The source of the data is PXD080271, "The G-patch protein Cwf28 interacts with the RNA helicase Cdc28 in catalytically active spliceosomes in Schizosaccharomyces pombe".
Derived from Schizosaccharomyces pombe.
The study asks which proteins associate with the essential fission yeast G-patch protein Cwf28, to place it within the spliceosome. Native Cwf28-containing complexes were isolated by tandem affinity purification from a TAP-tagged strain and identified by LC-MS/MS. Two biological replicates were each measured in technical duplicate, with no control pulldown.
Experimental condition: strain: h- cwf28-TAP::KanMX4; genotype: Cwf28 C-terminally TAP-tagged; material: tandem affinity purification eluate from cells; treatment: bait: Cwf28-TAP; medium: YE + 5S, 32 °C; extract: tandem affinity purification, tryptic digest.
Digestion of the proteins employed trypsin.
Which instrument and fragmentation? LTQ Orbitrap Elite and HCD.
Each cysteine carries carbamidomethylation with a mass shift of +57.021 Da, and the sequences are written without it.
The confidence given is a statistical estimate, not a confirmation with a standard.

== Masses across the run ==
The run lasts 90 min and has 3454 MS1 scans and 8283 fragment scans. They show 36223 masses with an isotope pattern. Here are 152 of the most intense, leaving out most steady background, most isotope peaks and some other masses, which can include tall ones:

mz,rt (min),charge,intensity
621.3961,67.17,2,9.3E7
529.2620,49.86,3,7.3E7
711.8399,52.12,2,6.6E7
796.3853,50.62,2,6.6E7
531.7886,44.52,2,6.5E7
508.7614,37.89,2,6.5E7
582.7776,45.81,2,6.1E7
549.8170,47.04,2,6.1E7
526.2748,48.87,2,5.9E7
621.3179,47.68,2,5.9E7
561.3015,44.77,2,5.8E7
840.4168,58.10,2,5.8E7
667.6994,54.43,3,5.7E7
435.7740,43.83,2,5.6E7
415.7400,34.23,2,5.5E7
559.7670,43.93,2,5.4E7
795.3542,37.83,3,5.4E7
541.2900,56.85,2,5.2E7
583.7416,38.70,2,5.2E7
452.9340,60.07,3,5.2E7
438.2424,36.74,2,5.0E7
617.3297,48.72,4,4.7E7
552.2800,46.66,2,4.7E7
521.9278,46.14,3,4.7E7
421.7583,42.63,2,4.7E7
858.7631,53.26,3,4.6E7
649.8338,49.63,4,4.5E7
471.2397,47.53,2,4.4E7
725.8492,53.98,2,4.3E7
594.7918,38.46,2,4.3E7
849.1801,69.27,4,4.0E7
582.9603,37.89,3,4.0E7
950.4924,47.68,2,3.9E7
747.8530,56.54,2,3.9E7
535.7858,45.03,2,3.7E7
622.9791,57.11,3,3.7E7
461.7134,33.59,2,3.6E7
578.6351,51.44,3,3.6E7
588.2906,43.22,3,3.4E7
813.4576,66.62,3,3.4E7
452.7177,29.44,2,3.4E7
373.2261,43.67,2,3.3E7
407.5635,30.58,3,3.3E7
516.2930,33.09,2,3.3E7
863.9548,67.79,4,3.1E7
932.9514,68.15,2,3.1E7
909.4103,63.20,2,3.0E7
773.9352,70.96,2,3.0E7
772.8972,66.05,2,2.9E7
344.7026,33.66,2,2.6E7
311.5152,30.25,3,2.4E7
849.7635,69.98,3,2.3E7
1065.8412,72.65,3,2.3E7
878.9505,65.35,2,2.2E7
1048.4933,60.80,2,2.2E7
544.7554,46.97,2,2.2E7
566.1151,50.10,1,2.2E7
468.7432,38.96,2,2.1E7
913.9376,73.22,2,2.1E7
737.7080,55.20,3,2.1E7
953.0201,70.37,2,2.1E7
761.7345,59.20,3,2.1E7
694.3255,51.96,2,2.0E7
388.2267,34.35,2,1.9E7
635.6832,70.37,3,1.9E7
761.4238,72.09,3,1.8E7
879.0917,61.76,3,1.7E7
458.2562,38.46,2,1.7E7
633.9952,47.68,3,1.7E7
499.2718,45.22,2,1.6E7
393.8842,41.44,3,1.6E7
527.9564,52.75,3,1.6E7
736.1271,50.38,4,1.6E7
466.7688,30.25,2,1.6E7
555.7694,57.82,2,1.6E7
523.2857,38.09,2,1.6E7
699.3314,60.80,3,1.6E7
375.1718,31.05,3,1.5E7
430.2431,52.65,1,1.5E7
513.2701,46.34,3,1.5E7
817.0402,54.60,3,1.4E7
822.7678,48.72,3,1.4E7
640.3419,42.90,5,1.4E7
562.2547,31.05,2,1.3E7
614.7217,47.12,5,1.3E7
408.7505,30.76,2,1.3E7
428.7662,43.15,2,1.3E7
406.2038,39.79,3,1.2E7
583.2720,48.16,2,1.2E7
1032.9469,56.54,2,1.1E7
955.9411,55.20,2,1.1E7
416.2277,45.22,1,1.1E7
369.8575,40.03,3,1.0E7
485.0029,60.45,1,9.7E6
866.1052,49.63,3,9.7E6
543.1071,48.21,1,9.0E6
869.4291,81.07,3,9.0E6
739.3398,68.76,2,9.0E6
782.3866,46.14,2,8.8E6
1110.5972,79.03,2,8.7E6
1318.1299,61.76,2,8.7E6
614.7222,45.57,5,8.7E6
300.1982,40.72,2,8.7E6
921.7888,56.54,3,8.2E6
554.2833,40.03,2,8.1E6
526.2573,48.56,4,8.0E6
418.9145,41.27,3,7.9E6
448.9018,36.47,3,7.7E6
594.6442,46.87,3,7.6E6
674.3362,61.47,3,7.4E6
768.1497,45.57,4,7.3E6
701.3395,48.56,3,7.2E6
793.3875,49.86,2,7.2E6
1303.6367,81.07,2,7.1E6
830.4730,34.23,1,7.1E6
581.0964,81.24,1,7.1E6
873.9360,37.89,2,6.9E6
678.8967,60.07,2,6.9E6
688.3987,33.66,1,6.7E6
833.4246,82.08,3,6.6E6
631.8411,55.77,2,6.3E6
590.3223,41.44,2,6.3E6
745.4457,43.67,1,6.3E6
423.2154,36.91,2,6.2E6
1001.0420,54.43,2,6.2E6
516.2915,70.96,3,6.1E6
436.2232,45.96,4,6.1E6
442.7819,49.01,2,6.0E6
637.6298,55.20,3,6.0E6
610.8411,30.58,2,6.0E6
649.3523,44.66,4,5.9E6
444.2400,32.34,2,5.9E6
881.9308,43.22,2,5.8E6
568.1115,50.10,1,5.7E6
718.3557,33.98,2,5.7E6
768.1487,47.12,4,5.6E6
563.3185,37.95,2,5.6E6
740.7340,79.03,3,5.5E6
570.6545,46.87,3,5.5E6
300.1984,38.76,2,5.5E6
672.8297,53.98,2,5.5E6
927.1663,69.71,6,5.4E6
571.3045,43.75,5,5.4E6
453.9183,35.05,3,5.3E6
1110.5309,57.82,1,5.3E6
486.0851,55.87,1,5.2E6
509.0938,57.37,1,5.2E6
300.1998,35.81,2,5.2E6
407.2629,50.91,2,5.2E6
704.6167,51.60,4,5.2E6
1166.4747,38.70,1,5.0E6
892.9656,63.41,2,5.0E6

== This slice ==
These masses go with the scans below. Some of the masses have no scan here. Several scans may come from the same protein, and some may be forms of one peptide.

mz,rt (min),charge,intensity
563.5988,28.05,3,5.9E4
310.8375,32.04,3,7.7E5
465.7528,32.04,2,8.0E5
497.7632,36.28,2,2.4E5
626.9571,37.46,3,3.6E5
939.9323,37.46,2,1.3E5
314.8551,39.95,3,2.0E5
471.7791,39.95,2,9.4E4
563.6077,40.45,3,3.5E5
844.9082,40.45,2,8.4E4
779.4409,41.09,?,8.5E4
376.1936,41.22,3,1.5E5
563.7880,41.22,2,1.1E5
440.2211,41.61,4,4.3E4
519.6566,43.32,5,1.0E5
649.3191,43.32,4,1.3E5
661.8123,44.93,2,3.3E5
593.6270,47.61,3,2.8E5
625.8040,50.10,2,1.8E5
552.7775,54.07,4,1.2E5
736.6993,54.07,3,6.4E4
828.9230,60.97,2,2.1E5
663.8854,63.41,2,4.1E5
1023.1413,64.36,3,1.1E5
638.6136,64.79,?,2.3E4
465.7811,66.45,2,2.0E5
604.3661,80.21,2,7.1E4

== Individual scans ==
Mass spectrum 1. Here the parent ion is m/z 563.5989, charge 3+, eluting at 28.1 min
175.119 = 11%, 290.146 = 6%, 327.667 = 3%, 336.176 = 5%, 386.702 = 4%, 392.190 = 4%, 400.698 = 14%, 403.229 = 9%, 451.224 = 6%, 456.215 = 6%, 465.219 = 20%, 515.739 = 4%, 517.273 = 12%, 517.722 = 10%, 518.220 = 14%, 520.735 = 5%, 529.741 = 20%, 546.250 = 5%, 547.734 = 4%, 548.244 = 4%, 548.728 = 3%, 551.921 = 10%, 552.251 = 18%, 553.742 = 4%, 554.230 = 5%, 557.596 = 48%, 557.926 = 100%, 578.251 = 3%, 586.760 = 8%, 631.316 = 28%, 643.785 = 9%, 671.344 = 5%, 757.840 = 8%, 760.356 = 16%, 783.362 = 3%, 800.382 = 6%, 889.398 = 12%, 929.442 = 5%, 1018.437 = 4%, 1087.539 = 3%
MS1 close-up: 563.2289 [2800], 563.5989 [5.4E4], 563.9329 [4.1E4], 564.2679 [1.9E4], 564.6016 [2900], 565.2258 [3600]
Candidates:
  KRQEEEEENNLDR | 0.99
From: Peptidyl-prolyl cis-trans isomerase cyp8 (cyp8, Q09928)
Annotation: y1 = 175.119 | y2 = 290.146 | y3 = 403.229 | y4 = 517.273 | y5 = 631.316 | y6 = 760.356 | y7 = 889.398 | y8 = 1018.437 | b5 = 671.344 | b5++ = 336.176 | b6 = 800.382 | b6++ = 400.698 | b7 = 929.442 | b7++ = 465.219 | b8++ = 529.741 | b9++ = 586.760 | b10++ = 643.785 | b12++ = 757.840 | b5-NH3++ = 327.667 | b6-NH3 = 783.362 | b6-NH3++ = 392.190 | b7-H2O++ = 456.215 | b8-H2O++ = 520.735 | b9-NH3++ = 578.251 | p-H2O+++ = 557.596 | p-NH3+++ = 557.926

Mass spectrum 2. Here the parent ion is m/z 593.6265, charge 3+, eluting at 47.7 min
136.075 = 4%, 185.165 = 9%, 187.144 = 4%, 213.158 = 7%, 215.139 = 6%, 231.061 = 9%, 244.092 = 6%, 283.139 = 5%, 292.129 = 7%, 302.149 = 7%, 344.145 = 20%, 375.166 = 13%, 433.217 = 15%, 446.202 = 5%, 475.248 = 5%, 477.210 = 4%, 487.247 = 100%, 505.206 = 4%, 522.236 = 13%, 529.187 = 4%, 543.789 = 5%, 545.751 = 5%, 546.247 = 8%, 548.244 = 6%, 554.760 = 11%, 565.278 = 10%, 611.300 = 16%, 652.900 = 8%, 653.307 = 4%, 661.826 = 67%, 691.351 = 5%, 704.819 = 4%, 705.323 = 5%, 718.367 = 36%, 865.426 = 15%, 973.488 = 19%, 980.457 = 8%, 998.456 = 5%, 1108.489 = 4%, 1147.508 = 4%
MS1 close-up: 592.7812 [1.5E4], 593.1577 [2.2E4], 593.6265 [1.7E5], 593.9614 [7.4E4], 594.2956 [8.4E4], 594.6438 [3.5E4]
Candidates:
  DDIITIQDPHNVENR | 0.99
From: Peptidyl-prolyl cis-trans isomerase cyp8 (cyp8, Q09928)
Annotation: y7 = 865.426 | y7++ = 433.217 | y8 = 980.457 | y9++ = 554.760 | y10++ = 611.300 | y11++ = 661.826 | y12++ = 718.367 | b2 = 231.061 | b3 = 344.145 | y9-H2O++ = 545.751 | y9-NH3++ = 546.247 | y11-NH3++ = 653.307 | internal-IT-CO = 187.144 | internal-IT = 215.139 | internal-QD = 244.092

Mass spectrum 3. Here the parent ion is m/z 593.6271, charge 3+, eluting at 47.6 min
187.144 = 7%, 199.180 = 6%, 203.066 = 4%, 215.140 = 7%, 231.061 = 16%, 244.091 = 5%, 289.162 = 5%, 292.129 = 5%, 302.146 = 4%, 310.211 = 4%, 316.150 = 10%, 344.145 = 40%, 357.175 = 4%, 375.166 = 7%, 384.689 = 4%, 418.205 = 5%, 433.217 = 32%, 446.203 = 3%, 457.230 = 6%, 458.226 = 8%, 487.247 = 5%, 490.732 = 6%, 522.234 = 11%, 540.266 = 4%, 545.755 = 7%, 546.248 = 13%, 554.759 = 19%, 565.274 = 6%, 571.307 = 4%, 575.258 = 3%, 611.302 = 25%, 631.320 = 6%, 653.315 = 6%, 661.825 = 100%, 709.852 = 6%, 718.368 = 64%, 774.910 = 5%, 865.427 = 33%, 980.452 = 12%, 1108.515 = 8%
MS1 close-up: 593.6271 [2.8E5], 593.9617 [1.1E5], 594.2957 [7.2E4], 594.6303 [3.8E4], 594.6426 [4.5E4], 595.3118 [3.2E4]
The same precursor as scan 2 and at about the same time. The peaks in common include that scan's b3, y7, y7++, y8, y9++, y10++, y11++ and y12++.
Candidates:
  DDIITIQDPHNVENR | 0.99
From: Peptidyl-prolyl cis-trans isomerase cyp8 (cyp8, Q09928)
Annotation: y2 = 289.162 | y3 = 418.205 | y5 = 631.320 | y6++ = 384.689 | y7 = 865.427 | y7++ = 433.217 | y8 = 980.452 | y8++ = 490.732 | y9 = 1108.515 | y9++ = 554.759 | y10++ = 611.302 | y11++ = 661.825 | y12++ = 718.368 | y13++ = 774.910 | b2 = 231.061 | b3 = 344.145 | b4 = 457.230 | y9-H2O++ = 545.755 | y9-NH3++ = 546.248 | y11-NH3++ = 653.315 | y12-NH3++ = 709.852 | b5-H2O = 540.266 | a2 = 203.066 | a3 = 316.150 | internal-IT-CO = 187.144 | internal-IT = 215.140 | internal-QD = 244.091 | internal-IQD = 357.175 | internal-TIQD = 458.226

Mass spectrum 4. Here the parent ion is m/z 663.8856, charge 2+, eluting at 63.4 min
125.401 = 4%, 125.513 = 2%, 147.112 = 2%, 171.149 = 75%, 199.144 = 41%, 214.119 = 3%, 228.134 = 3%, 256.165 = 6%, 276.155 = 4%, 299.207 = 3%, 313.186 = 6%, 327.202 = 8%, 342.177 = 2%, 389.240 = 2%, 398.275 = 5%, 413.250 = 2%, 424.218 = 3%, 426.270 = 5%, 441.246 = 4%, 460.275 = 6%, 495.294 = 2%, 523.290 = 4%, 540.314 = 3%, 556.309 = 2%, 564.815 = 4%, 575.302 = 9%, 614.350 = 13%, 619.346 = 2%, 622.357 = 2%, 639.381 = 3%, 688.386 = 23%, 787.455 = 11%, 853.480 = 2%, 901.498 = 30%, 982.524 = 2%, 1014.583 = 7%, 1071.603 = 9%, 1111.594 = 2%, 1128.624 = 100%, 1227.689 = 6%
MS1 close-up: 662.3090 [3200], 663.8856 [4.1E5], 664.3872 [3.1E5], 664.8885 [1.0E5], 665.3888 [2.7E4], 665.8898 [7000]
Candidates:
  VVGGLNVLDALEK | 0.99
From: Peptidyl-prolyl cis-trans isomerase cyp8 (cyp8, Q09928)
Annotation: y1 = 147.112 | y2 = 276.155 | y3 = 389.240 | y4 = 460.275 | y5 = 575.302 | y6 = 688.386 | y7 = 787.455 | y8 = 901.498 | y9 = 1014.583 | y10 = 1071.603 | y11 = 1128.624 | y11++ = 564.815 | y12 = 1227.689 | y12++ = 614.350 | b2 = 199.144 | b3 = 256.165 | b4 = 313.186 | b5 = 426.270 | b6 = 540.314 | b7 = 639.381 | y11-NH3 = 1111.594 | b6-NH3 = 523.290 | b7-NH3 = 622.357 | a2 = 171.149 | a5 = 398.275 | internal-NV = 214.119 | internal-LN = 228.134 | internal-LNV = 327.202 | internal-GGLN = 342.177

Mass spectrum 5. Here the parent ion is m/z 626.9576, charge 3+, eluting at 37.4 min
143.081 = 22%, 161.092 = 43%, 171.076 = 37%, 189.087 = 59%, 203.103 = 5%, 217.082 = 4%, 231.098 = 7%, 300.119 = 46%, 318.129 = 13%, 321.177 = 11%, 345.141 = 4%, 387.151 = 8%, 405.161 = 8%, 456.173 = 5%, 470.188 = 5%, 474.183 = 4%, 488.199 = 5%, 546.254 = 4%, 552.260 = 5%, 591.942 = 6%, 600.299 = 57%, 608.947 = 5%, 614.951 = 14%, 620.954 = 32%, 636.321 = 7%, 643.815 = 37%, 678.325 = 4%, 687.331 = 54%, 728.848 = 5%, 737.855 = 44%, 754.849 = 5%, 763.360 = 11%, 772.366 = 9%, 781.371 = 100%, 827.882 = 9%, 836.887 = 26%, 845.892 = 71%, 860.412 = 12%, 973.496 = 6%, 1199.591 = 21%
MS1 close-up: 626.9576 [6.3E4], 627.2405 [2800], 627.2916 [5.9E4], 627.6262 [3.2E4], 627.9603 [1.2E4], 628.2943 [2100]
Candidates:
  STESTSSPELSHSLDSSK | 0.99
From: Peptidyl-prolyl cis-trans isomerase cyp8 (cyp8, Q09928)
Annotation: y3 = 321.177 | y3++ = 161.092 | y6 = 636.321 | y8 = 860.412 | y9 = 973.496 | y11 = 1199.591 | y11++ = 600.299 | y12++ = 643.815 | y13++ = 687.331 | y14++ = 737.855 | y15++ = 781.371 | y16++ = 845.892 | b2 = 189.087 | b3 = 318.129 | b4 = 405.161 | y13-H2O++ = 678.325 | y14-H2O++ = 728.848 | y15-H2O++ = 772.366 | y16-H2O++ = 836.887 | b2-H2O = 171.076 | b3-H2O = 300.119 | b4-H2O = 387.151 | b5-H2O = 488.199 | p-H2O+++ = 620.954 | internal-TE-CO = 203.103 | internal-ES = 217.082 | internal-TE = 231.098

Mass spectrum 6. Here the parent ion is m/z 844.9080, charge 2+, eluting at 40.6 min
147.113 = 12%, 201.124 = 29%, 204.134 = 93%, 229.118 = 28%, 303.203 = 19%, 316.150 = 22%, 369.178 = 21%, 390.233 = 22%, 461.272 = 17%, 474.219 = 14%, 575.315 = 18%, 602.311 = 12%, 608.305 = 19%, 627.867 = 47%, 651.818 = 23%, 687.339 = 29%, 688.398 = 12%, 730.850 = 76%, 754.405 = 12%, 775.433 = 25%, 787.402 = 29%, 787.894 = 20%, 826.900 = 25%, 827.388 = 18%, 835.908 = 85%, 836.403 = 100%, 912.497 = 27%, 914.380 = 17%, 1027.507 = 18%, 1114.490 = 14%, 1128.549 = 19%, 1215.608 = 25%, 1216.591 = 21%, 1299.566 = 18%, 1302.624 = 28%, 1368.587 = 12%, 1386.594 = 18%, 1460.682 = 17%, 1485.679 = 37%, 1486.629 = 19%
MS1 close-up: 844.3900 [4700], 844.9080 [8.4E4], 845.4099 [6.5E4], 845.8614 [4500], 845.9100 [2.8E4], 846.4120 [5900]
Candidates:
  DLSASSTDHSLNASVGK | 0.99
From: Peptidyl-prolyl cis-trans isomerase cyp8 (cyp8, Q09928)
Annotation: y1 = 147.113 | y2 = 204.134 | y3 = 303.203 | y4 = 390.233 | y5 = 461.272 | y6 = 575.315 | y7 = 688.398 | y8 = 775.433 | y9 = 912.497 | y10 = 1027.507 | y11 = 1128.549 | y12 = 1215.608 | y12++ = 608.305 | y13 = 1302.624 | y13++ = 651.818 | y14++ = 687.339 | y15 = 1460.682 | y15++ = 730.850 | y16++ = 787.402 | b2 = 229.118 | b3 = 316.150 | b5 = 474.219 | b9 = 914.380 | b11 = 1114.490 | b13 = 1299.566 | b14 = 1386.594 | b15 = 1485.679 | b4-H2O = 369.178 | b14-H2O = 1368.587 | a2 = 201.124 | p-H2O++ = 835.908 | p-NH3++ = 836.403

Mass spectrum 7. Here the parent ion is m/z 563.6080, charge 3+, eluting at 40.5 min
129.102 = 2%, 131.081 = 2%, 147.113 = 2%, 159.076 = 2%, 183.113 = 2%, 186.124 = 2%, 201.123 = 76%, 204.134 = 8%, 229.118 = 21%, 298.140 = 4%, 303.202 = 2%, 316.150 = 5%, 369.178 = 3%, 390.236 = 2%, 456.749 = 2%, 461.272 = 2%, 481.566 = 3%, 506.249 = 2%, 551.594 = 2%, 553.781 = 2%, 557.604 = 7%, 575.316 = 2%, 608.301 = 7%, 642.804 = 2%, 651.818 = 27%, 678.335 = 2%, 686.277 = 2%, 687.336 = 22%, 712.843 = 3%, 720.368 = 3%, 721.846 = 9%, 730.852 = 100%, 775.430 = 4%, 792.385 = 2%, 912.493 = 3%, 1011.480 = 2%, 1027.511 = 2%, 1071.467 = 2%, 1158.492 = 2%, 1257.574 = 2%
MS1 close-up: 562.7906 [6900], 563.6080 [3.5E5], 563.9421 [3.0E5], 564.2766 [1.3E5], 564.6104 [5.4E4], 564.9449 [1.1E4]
The same neutral mass as scan 6, in a different charge state and at about the same time. Recurring here: scan 6's y6, y8, y9, y10, y12++, y13++, y14++ and y15++.
Candidates:
  DLSASSTDHSLNASVGK | 0.99
From: Peptidyl-prolyl cis-trans isomerase cyp8 (cyp8, Q09928)
Annotation: y1 = 147.113 | y2 = 204.134 | y3 = 303.202 | y4 = 390.236 | y5 = 461.272 | y6 = 575.316 | y8 = 775.430 | y9 = 912.493 | y9++ = 456.749 | y10 = 1027.511 | y12++ = 608.301 | y13++ = 651.818 | y14++ = 687.336 | y15++ = 730.852 | b2 = 229.118 | b3 = 316.150 | y1-H2O = 129.102 | y2-H2O = 186.124 | y14-H2O++ = 678.335 | y15-H2O++ = 721.846 | b3-H2O = 298.140 | b4-H2O = 369.178 | a2 = 201.123 | p-H2O+++ = 557.604 | internal-SA-CO = 131.081 | internal-SA = 159.076

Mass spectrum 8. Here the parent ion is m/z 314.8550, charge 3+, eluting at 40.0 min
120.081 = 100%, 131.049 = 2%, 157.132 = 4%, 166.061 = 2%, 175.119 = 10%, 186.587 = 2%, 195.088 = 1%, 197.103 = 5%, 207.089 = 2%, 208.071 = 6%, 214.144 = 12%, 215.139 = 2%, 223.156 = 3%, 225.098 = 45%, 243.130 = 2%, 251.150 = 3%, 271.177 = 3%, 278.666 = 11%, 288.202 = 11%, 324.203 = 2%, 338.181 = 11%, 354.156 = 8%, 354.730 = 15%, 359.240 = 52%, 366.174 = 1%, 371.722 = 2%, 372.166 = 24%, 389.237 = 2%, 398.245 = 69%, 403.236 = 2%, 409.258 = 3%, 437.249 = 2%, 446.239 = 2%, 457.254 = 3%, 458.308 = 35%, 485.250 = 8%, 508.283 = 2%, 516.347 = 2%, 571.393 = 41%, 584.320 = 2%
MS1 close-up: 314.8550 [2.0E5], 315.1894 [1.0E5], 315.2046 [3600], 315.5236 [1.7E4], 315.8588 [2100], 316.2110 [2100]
Candidates:
  FSHIVAIR | 0.99
From: Peptidyl-prolyl cis-trans isomerase cyp8 (cyp8, Q09928)
Annotation: y1 = 175.119 | y2 = 288.202 | y3 = 359.240 | y4 = 458.308 | y5 = 571.393 | y6++ = 354.730 | y7++ = 398.245 | b3 = 372.166 | b3++ = 186.587 | b4 = 485.250 | b4++ = 243.130 | b5 = 584.320 | y2-NH3 = 271.177 | y7-H2O++ = 389.237 | b3-H2O = 354.156 | a4 = 457.254 | internal-SH-CO = 197.103 | internal-SH-H2O = 207.089 | internal-HI-CO = 223.156 | internal-SH = 225.098 | internal-HI = 251.150 | internal-SHI = 338.181 | internal-SHIV = 437.249 | F immonium = 120.081

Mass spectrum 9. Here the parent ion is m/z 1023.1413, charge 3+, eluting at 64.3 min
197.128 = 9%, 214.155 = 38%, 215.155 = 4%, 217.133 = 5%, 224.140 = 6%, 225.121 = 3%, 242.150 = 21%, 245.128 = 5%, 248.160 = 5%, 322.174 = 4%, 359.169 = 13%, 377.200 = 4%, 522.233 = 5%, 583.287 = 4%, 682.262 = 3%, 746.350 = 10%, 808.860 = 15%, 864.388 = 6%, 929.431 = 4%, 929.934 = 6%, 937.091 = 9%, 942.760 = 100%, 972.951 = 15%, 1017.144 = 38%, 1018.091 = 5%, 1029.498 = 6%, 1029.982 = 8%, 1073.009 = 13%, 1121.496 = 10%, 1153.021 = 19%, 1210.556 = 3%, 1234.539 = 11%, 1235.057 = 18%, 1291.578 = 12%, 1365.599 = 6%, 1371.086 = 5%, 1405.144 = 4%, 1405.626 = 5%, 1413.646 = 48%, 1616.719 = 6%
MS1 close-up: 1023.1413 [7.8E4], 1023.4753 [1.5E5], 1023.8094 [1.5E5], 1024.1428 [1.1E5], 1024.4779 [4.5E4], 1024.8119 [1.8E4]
Candidates:
  QLPFNYCSLSLQPFNHPCCLVDETK | 0.99
From: Peptidyl-prolyl cis-trans isomerase cyp8 (cyp8, Q09928)
Annotation: y2 = 248.160 | y3 = 377.200 | y9 = 1121.496 | y13 = 1616.719 | y13++ = 808.860 | y15++ = 929.431 | y16++ = 972.951 | y17++ = 1029.498 | y18++ = 1073.009 | y19++ = 1153.021 | y21++ = 1291.578 | y23++ = 1413.646 | y23+++ = 942.760 | b2 = 242.150 | b10 = 1210.556 | b2-H2O = 224.140 | b2-NH3 = 225.121 | b3-NH3 = 322.174 | b5-NH3 = 583.287 | b6-NH3 = 746.350 | a2 = 214.155 | p-H2O+++ = 1017.144 | internal-PF-CO = 217.133 | internal-PF = 245.128 | internal-PFN = 359.169 | internal-PFNY = 522.233 | internal-PFNYC = 682.262 | y15++ isotope = 929.934

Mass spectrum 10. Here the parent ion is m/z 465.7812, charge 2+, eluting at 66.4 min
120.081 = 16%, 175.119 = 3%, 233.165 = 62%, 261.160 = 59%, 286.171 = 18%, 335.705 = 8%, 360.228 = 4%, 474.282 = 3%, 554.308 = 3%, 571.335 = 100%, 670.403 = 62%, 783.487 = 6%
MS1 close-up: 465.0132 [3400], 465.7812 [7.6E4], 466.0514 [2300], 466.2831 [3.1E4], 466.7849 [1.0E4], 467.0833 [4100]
Candidates:
  FIVPWLR | 0.99
From: Peptidyl-prolyl cis-trans isomerase cyp8 (cyp8, Q09928)
Annotation: y1 = 175.119 | y3 = 474.282 | y4 = 571.335 | y4++ = 286.171 | y5 = 670.403 | y5++ = 335.705 | y6 = 783.487 | b2 = 261.160 | b3 = 360.228 | y4-NH3 = 554.308 | a2 = 233.165 | F immonium = 120.081

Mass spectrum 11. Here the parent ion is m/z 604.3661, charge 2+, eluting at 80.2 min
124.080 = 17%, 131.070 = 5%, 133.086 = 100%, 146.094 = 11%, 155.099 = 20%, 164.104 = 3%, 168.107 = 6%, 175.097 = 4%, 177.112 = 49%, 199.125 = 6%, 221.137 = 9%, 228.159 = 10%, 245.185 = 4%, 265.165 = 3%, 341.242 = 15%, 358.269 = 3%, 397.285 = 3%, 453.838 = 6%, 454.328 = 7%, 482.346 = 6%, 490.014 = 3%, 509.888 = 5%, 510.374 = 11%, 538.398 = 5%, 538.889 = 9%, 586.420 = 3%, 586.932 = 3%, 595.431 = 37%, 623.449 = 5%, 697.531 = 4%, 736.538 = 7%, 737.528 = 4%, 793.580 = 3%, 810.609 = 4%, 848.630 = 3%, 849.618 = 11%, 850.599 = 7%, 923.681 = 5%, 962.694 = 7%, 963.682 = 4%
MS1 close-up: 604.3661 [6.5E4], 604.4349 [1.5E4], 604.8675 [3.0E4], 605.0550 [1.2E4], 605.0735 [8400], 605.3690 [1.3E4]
Candidates: no confident match

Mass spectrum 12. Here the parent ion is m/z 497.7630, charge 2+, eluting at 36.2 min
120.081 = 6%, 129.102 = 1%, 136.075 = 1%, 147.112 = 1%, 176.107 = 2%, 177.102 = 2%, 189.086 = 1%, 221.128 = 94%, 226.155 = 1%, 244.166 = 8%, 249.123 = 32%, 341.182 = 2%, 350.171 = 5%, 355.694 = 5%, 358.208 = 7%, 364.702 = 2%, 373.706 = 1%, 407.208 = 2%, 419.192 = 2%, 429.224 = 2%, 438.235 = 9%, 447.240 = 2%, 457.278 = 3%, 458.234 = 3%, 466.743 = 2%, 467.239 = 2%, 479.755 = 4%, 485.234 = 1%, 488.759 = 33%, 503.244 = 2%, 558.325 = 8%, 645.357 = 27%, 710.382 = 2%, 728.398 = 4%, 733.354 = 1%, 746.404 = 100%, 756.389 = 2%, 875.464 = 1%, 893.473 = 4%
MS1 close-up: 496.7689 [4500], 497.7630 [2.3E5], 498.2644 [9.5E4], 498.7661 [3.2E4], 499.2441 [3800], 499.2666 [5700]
Candidates:
  TFTSTVNPK | 0.99
From: Peptidyl-prolyl cis-trans isomerase cyp8 (cyp8, Q09928)
Annotation: y1 = 147.112 | y2 = 244.166 | y3 = 358.208 | y4 = 457.278 | y5 = 558.325 | y6 = 645.357 | y7 = 746.404 | y7++ = 373.706 | y8 = 893.473 | y8++ = 447.240 | b2 = 249.123 | b3 = 350.171 | y1-H2O = 129.102 | y2-H2O = 226.155 | y3-NH3 = 341.182 | y7-H2O = 728.398 | y7-H2O++ = 364.702 | y8-H2O = 875.464 | y8-H2O++ = 438.235 | b4-H2O = 419.192 | b7-H2O = 733.354 | a2 = 221.128 | p-H2O++ = 488.759 | internal-TS = 189.086 | F immonium = 120.081

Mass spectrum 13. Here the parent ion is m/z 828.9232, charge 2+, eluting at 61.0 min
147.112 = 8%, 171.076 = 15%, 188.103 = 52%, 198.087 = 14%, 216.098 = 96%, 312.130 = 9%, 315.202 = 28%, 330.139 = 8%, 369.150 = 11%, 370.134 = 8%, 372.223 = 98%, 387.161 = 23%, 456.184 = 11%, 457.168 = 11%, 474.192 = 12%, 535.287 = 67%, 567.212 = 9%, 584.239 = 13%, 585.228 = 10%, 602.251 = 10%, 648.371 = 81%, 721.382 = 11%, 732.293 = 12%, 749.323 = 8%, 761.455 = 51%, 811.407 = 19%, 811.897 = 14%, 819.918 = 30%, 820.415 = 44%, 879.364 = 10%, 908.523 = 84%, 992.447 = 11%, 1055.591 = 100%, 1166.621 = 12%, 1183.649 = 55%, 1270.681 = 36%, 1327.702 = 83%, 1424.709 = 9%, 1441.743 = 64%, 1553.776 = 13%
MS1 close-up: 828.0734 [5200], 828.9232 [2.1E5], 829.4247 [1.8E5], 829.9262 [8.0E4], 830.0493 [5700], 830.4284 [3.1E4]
Candidates:
  NTNGSQFFILYGPAK | 0.99
From: Peptidyl-prolyl cis-trans isomerase cyp8 (cyp8, Q09928)
Annotation: y1 = 147.112 | y3 = 315.202 | y4 = 372.223 | y5 = 535.287 | y6 = 648.371 | y7 = 761.455 | y8 = 908.523 | y9 = 1055.591 | y10 = 1183.649 | y11 = 1270.681 | y12 = 1327.702 | y13 = 1441.743 | y13++ = 721.382 | b2 = 216.098 | b3 = 330.139 | b4 = 387.161 | b5 = 474.192 | b6 = 602.251 | b7 = 749.323 | y10-NH3 = 1166.621 | y13-NH3 = 1424.709 | b2-H2O = 198.087 | b3-H2O = 312.130 | b4-H2O = 369.150 | b4-NH3 = 370.134 | b5-H2O = 456.184 | b5-NH3 = 457.168 | b6-H2O = 584.239 | b6-NH3 = 585.228 | b7-NH3 = 732.293 | b8-NH3 = 879.364 | b9-NH3 = 992.447 | a2 = 188.103 | p-H2O++ = 819.918 | p-NH3++ = 820.415

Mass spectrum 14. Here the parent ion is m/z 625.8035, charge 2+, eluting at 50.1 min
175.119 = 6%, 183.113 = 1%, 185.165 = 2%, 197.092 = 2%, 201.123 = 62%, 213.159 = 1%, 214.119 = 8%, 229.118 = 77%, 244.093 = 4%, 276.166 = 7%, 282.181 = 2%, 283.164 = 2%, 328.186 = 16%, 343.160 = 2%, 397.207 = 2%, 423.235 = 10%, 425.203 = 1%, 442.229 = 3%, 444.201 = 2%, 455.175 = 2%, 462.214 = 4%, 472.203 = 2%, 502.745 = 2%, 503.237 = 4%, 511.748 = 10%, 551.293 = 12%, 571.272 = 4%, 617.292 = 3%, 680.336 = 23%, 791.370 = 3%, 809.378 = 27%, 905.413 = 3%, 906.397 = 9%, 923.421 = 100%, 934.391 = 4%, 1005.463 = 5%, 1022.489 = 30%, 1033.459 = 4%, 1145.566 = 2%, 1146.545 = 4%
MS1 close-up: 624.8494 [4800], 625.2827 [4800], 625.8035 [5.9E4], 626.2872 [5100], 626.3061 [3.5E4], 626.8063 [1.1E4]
Candidates:
  DLVNEEQFTR | 0.99
From: Peptidyl-prolyl cis-trans isomerase cyp8 (cyp8, Q09928)
Annotation: y1 = 175.119 | y2 = 276.166 | y3 = 423.235 | y4 = 551.293 | y5 = 680.336 | y6 = 809.378 | y7 = 923.421 | y7++ = 462.214 | y8 = 1022.489 | y8++ = 511.748 | b2 = 229.118 | b3 = 328.186 | b4 = 442.229 | b5 = 571.272 | y6-H2O = 791.370 | y7-H2O = 905.413 | y7-NH3 = 906.397 | y8-NH3 = 1005.463 | y8-H2O++ = 502.745 | y8-NH3++ = 503.237 | b4-NH3 = 425.203 | a2 = 201.123 | p-NH3++ = 617.292 | internal-LV-CO = 185.165 | internal-LV = 213.159 | internal-VN = 214.119 | internal-NE = 244.093 | internal-VNE = 343.160 | internal-VNEE = 472.203

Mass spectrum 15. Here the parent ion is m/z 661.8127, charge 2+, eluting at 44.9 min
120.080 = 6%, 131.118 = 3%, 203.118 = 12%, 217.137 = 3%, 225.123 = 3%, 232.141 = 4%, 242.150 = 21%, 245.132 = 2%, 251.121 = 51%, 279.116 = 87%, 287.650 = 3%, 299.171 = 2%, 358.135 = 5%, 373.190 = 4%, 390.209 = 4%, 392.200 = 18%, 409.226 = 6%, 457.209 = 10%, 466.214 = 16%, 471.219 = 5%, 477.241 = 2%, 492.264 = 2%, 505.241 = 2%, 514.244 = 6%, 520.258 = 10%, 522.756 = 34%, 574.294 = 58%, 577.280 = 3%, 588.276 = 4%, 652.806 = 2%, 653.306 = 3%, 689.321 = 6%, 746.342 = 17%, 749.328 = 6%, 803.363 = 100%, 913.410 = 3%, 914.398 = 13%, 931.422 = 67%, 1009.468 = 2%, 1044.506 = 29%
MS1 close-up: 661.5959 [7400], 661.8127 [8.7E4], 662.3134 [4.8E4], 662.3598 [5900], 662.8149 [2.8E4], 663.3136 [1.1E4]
Candidates:
  FMIQGGDPSGTGR | 0.99
From: Peptidyl-prolyl cis-trans isomerase cyp8 (cyp8, Q09928)
Annotation: y2 = 232.141 | y4 = 390.209 | y5 = 477.241 | y6 = 574.294 | y6++ = 287.650 | y7 = 689.321 | y8 = 746.342 | y9 = 803.363 | y10 = 931.422 | y10++ = 466.214 | y11 = 1044.506 | y11++ = 522.756 | y12++ = 588.276 | b2 = 279.116 | b3 = 392.200 | b4 = 520.258 | b5 = 577.280 | b7 = 749.328 | y10-H2O = 913.410 | y10-NH3 = 914.398 | y10-H2O++ = 457.209 | y11-NH3++ = 514.244 | a2 = 251.121 | a4 = 492.264 | p-H2O++ = 652.806 | internal-MI-CO = 217.137 | internal-IQ = 242.150 | internal-MI = 245.132 | internal-IQG = 299.171 | internal-QGGD = 358.135 | internal-MIQ = 373.190 | F immonium = 120.080 | p-H2O++ isotope = 653.306

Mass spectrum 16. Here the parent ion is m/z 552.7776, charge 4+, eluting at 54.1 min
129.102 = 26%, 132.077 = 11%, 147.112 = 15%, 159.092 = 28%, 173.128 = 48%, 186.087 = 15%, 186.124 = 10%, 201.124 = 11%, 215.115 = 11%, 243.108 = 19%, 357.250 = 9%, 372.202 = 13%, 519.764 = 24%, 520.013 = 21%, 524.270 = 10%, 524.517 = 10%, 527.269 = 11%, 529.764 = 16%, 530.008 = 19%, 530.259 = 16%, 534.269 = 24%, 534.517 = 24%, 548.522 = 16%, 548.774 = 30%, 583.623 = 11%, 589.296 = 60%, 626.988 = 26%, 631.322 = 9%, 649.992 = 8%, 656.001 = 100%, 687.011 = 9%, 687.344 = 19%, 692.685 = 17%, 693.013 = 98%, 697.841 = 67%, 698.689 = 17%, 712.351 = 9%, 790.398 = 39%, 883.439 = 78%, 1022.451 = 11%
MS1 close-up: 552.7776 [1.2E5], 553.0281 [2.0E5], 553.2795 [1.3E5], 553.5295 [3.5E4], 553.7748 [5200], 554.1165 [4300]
Candidates:
  GGQSIWGKPFKDEFCNPLK | 0.99
From: Peptidyl-prolyl cis-trans isomerase cyp8 (cyp8, Q09928)
Annotation: y1 = 147.112 | y3 = 357.250 | y5 = 631.322 | y8 = 1022.451 | y11++ = 697.841 | y13++ = 790.398 | y13+++ = 527.269 | y14++ = 883.439 | y14+++ = 589.296 | y15+++ = 626.988 | y16+++ = 656.001 | y17+++ = 698.689 | y17++++ = 524.270 | b3 = 243.108 | y1-H2O = 129.102 | a3 = 215.115 | p-NH3++++ = 548.522 | internal-SI-CO = 173.128 | internal-GQ = 186.087 | internal-GK = 186.124 | internal-SI = 201.124 | internal-WGK = 372.202 | W immonium = 159.092 | y17++++ isotope = 524.517 | p-NH3++++ isotope = 548.774

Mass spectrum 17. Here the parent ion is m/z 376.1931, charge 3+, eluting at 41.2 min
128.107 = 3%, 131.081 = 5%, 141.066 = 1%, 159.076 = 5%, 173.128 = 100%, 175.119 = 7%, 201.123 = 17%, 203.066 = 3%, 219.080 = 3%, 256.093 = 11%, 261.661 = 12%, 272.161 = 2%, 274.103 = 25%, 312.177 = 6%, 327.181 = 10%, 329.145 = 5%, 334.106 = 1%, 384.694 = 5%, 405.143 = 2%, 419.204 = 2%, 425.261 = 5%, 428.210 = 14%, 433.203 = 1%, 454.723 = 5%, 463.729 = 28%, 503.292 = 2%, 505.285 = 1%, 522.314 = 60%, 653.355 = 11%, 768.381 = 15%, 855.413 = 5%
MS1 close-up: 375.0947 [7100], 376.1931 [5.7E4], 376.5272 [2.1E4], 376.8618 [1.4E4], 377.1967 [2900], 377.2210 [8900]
Candidates:
  SIASDMPIHR | 0.99
From: Peptidyl-prolyl cis-trans isomerase cyp8 (cyp8, Q09928)
Annotation: y1 = 175.119 | y2 = 312.177 | y3 = 425.261 | y4 = 522.314 | y4++ = 261.661 | y5 = 653.355 | y5++ = 327.181 | y6 = 768.381 | y6++ = 384.694 | y7 = 855.413 | y7++ = 428.210 | y8++ = 463.729 | b2 = 201.123 | b3 = 272.161 | y4-NH3 = 505.285 | y7-H2O++ = 419.204 | y8-H2O++ = 454.723 | a2 = 173.128 | internal-AS-CO = 131.081 | internal-AS-H2O = 141.066 | internal-AS = 159.076 | internal-SD = 203.066 | internal-ASD-H2O = 256.093 | internal-ASD = 274.103 | internal-SDM = 334.106 | internal-ASDM = 405.143

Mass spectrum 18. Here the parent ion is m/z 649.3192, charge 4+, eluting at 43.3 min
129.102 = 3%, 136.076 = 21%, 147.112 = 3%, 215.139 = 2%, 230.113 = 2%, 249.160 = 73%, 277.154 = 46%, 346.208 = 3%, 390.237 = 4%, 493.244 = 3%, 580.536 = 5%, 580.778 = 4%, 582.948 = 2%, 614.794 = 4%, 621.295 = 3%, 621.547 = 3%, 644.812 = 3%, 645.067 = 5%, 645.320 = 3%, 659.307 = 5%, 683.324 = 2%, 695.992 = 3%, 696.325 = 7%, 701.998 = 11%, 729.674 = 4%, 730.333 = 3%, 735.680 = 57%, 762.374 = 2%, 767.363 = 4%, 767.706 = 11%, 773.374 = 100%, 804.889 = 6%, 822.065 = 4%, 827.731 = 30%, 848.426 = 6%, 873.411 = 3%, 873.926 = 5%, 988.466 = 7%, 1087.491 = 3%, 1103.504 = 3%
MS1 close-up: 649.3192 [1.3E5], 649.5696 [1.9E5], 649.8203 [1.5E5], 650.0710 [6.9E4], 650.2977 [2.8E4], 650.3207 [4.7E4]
Candidates:
  LYITQTEHSGVHGWHGGMSGIAQK | 0.99
From: Peptidyl-prolyl cis-trans isomerase cyp8 (cyp8, Q09928)
Annotation: y1 = 147.112 | y3 = 346.208 | y9 = 848.426 | y10++ = 493.244 | y12++ = 614.794 | y13++ = 683.324 | y16++ = 804.889 | y17++ = 873.411 | y19++ = 988.466 | y19+++ = 659.307 | y20+++ = 701.998 | y21+++ = 735.680 | y22+++ = 773.374 | y23+++ = 827.731 | b2 = 277.154 | b3 = 390.237 | b15++ = 873.926 | b15+++ = 582.948 | y1-H2O = 129.102 | a2 = 249.160 | p-H2O++++ = 644.812 | p-NH3++++ = 645.067 | internal-IT = 215.139 | internal-TQ = 230.113 | Y immonium = 136.076 | p-NH3++++ isotope = 645.320

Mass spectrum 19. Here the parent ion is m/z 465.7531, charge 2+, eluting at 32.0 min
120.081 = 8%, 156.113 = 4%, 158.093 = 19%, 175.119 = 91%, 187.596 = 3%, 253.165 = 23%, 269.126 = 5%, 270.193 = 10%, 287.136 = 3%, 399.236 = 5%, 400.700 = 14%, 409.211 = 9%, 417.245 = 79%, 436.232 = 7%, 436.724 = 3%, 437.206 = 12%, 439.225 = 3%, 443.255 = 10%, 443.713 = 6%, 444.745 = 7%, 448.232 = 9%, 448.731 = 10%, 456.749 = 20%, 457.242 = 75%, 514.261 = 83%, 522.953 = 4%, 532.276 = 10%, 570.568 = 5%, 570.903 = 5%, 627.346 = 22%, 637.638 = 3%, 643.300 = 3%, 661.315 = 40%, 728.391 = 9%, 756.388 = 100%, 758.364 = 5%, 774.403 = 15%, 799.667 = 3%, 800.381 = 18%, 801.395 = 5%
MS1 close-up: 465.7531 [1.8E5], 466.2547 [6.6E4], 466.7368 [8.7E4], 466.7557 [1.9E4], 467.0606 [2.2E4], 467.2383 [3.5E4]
Candidates:
  LREDLER | 0.90
Annotation: y1 = 175.119 | y3 = 417.245 | y4 = 532.276 | y5 = 661.315 | y6++ = 409.211 | b2 = 270.193 | b3 = 399.236 | b4 = 514.261 | b5 = 627.346 | b6 = 756.388 | y1-NH3 = 158.093 | y2-NH3 = 287.136 | y5-H2O = 643.300 | y6-NH3++ = 400.700 | b2-NH3 = 253.165 | a6 = 728.391 | p-H2O++ = 456.749 | p-NH3++ = 457.242

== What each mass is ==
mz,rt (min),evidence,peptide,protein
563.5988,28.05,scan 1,KRQEEEEENNLDR,cyp8
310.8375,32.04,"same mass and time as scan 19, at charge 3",LREDLER,-
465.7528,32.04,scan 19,LREDLER,-
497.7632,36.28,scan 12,TFTSTVNPK,cyp8
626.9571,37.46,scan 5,STESTSSPELSHSLDSSK,cyp8
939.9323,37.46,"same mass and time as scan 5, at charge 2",STESTSSPELSHSLDSSK,cyp8
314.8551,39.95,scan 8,FSHIVAIR,cyp8
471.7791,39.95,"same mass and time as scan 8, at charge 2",FSHIVAIR,cyp8
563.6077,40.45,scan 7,DLSASSTDHSLNASVGK,cyp8
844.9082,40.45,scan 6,DLSASSTDHSLNASVGK,cyp8
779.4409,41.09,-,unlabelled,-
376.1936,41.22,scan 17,SIASDMPIHR,cyp8
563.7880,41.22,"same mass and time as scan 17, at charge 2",SIASDMPIHR,cyp8
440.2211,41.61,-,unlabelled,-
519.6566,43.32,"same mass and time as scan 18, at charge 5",LYITQTEHSGVHGWHGGMSGIAQK,cyp8
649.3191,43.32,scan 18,LYITQTEHSGVHGWHGGMSGIAQK,cyp8
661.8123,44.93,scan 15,FMIQGGDPSGTGR,cyp8
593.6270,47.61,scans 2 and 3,DDIITIQDPHNVENR,cyp8
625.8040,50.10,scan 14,DLVNEEQFTR,cyp8
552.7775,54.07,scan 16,GGQSIWGKPFKDEFCNPLK,cyp8
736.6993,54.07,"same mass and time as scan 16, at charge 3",GGQSIWGKPFKDEFCNPLK,cyp8
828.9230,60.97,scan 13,NTNGSQFFILYGPAK,cyp8
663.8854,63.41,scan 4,VVGGLNVLDALEK,cyp8
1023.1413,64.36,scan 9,QLPFNYCSLSLQPFNHPCCLVDETK,cyp8
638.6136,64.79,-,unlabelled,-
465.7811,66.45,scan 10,FIVPWLR,cyp8
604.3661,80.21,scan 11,unlabelled,-

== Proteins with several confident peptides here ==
- Scans 1, 2, 3, 4, 5, 6, 7, 8, 9, 10, 12, 13, 14, 15, 16, 17 and 18: 15 peptides of Peptidyl-prolyl cis-trans isomerase cyp8 (cyp8, Q09928). These scans cover residues 8-31, 39-63, 72-78, 120-127, 150-174, 205-232, 324-355, 370-384, 396-408, 447-459, 466-482 and 494-502 of its 516 residues.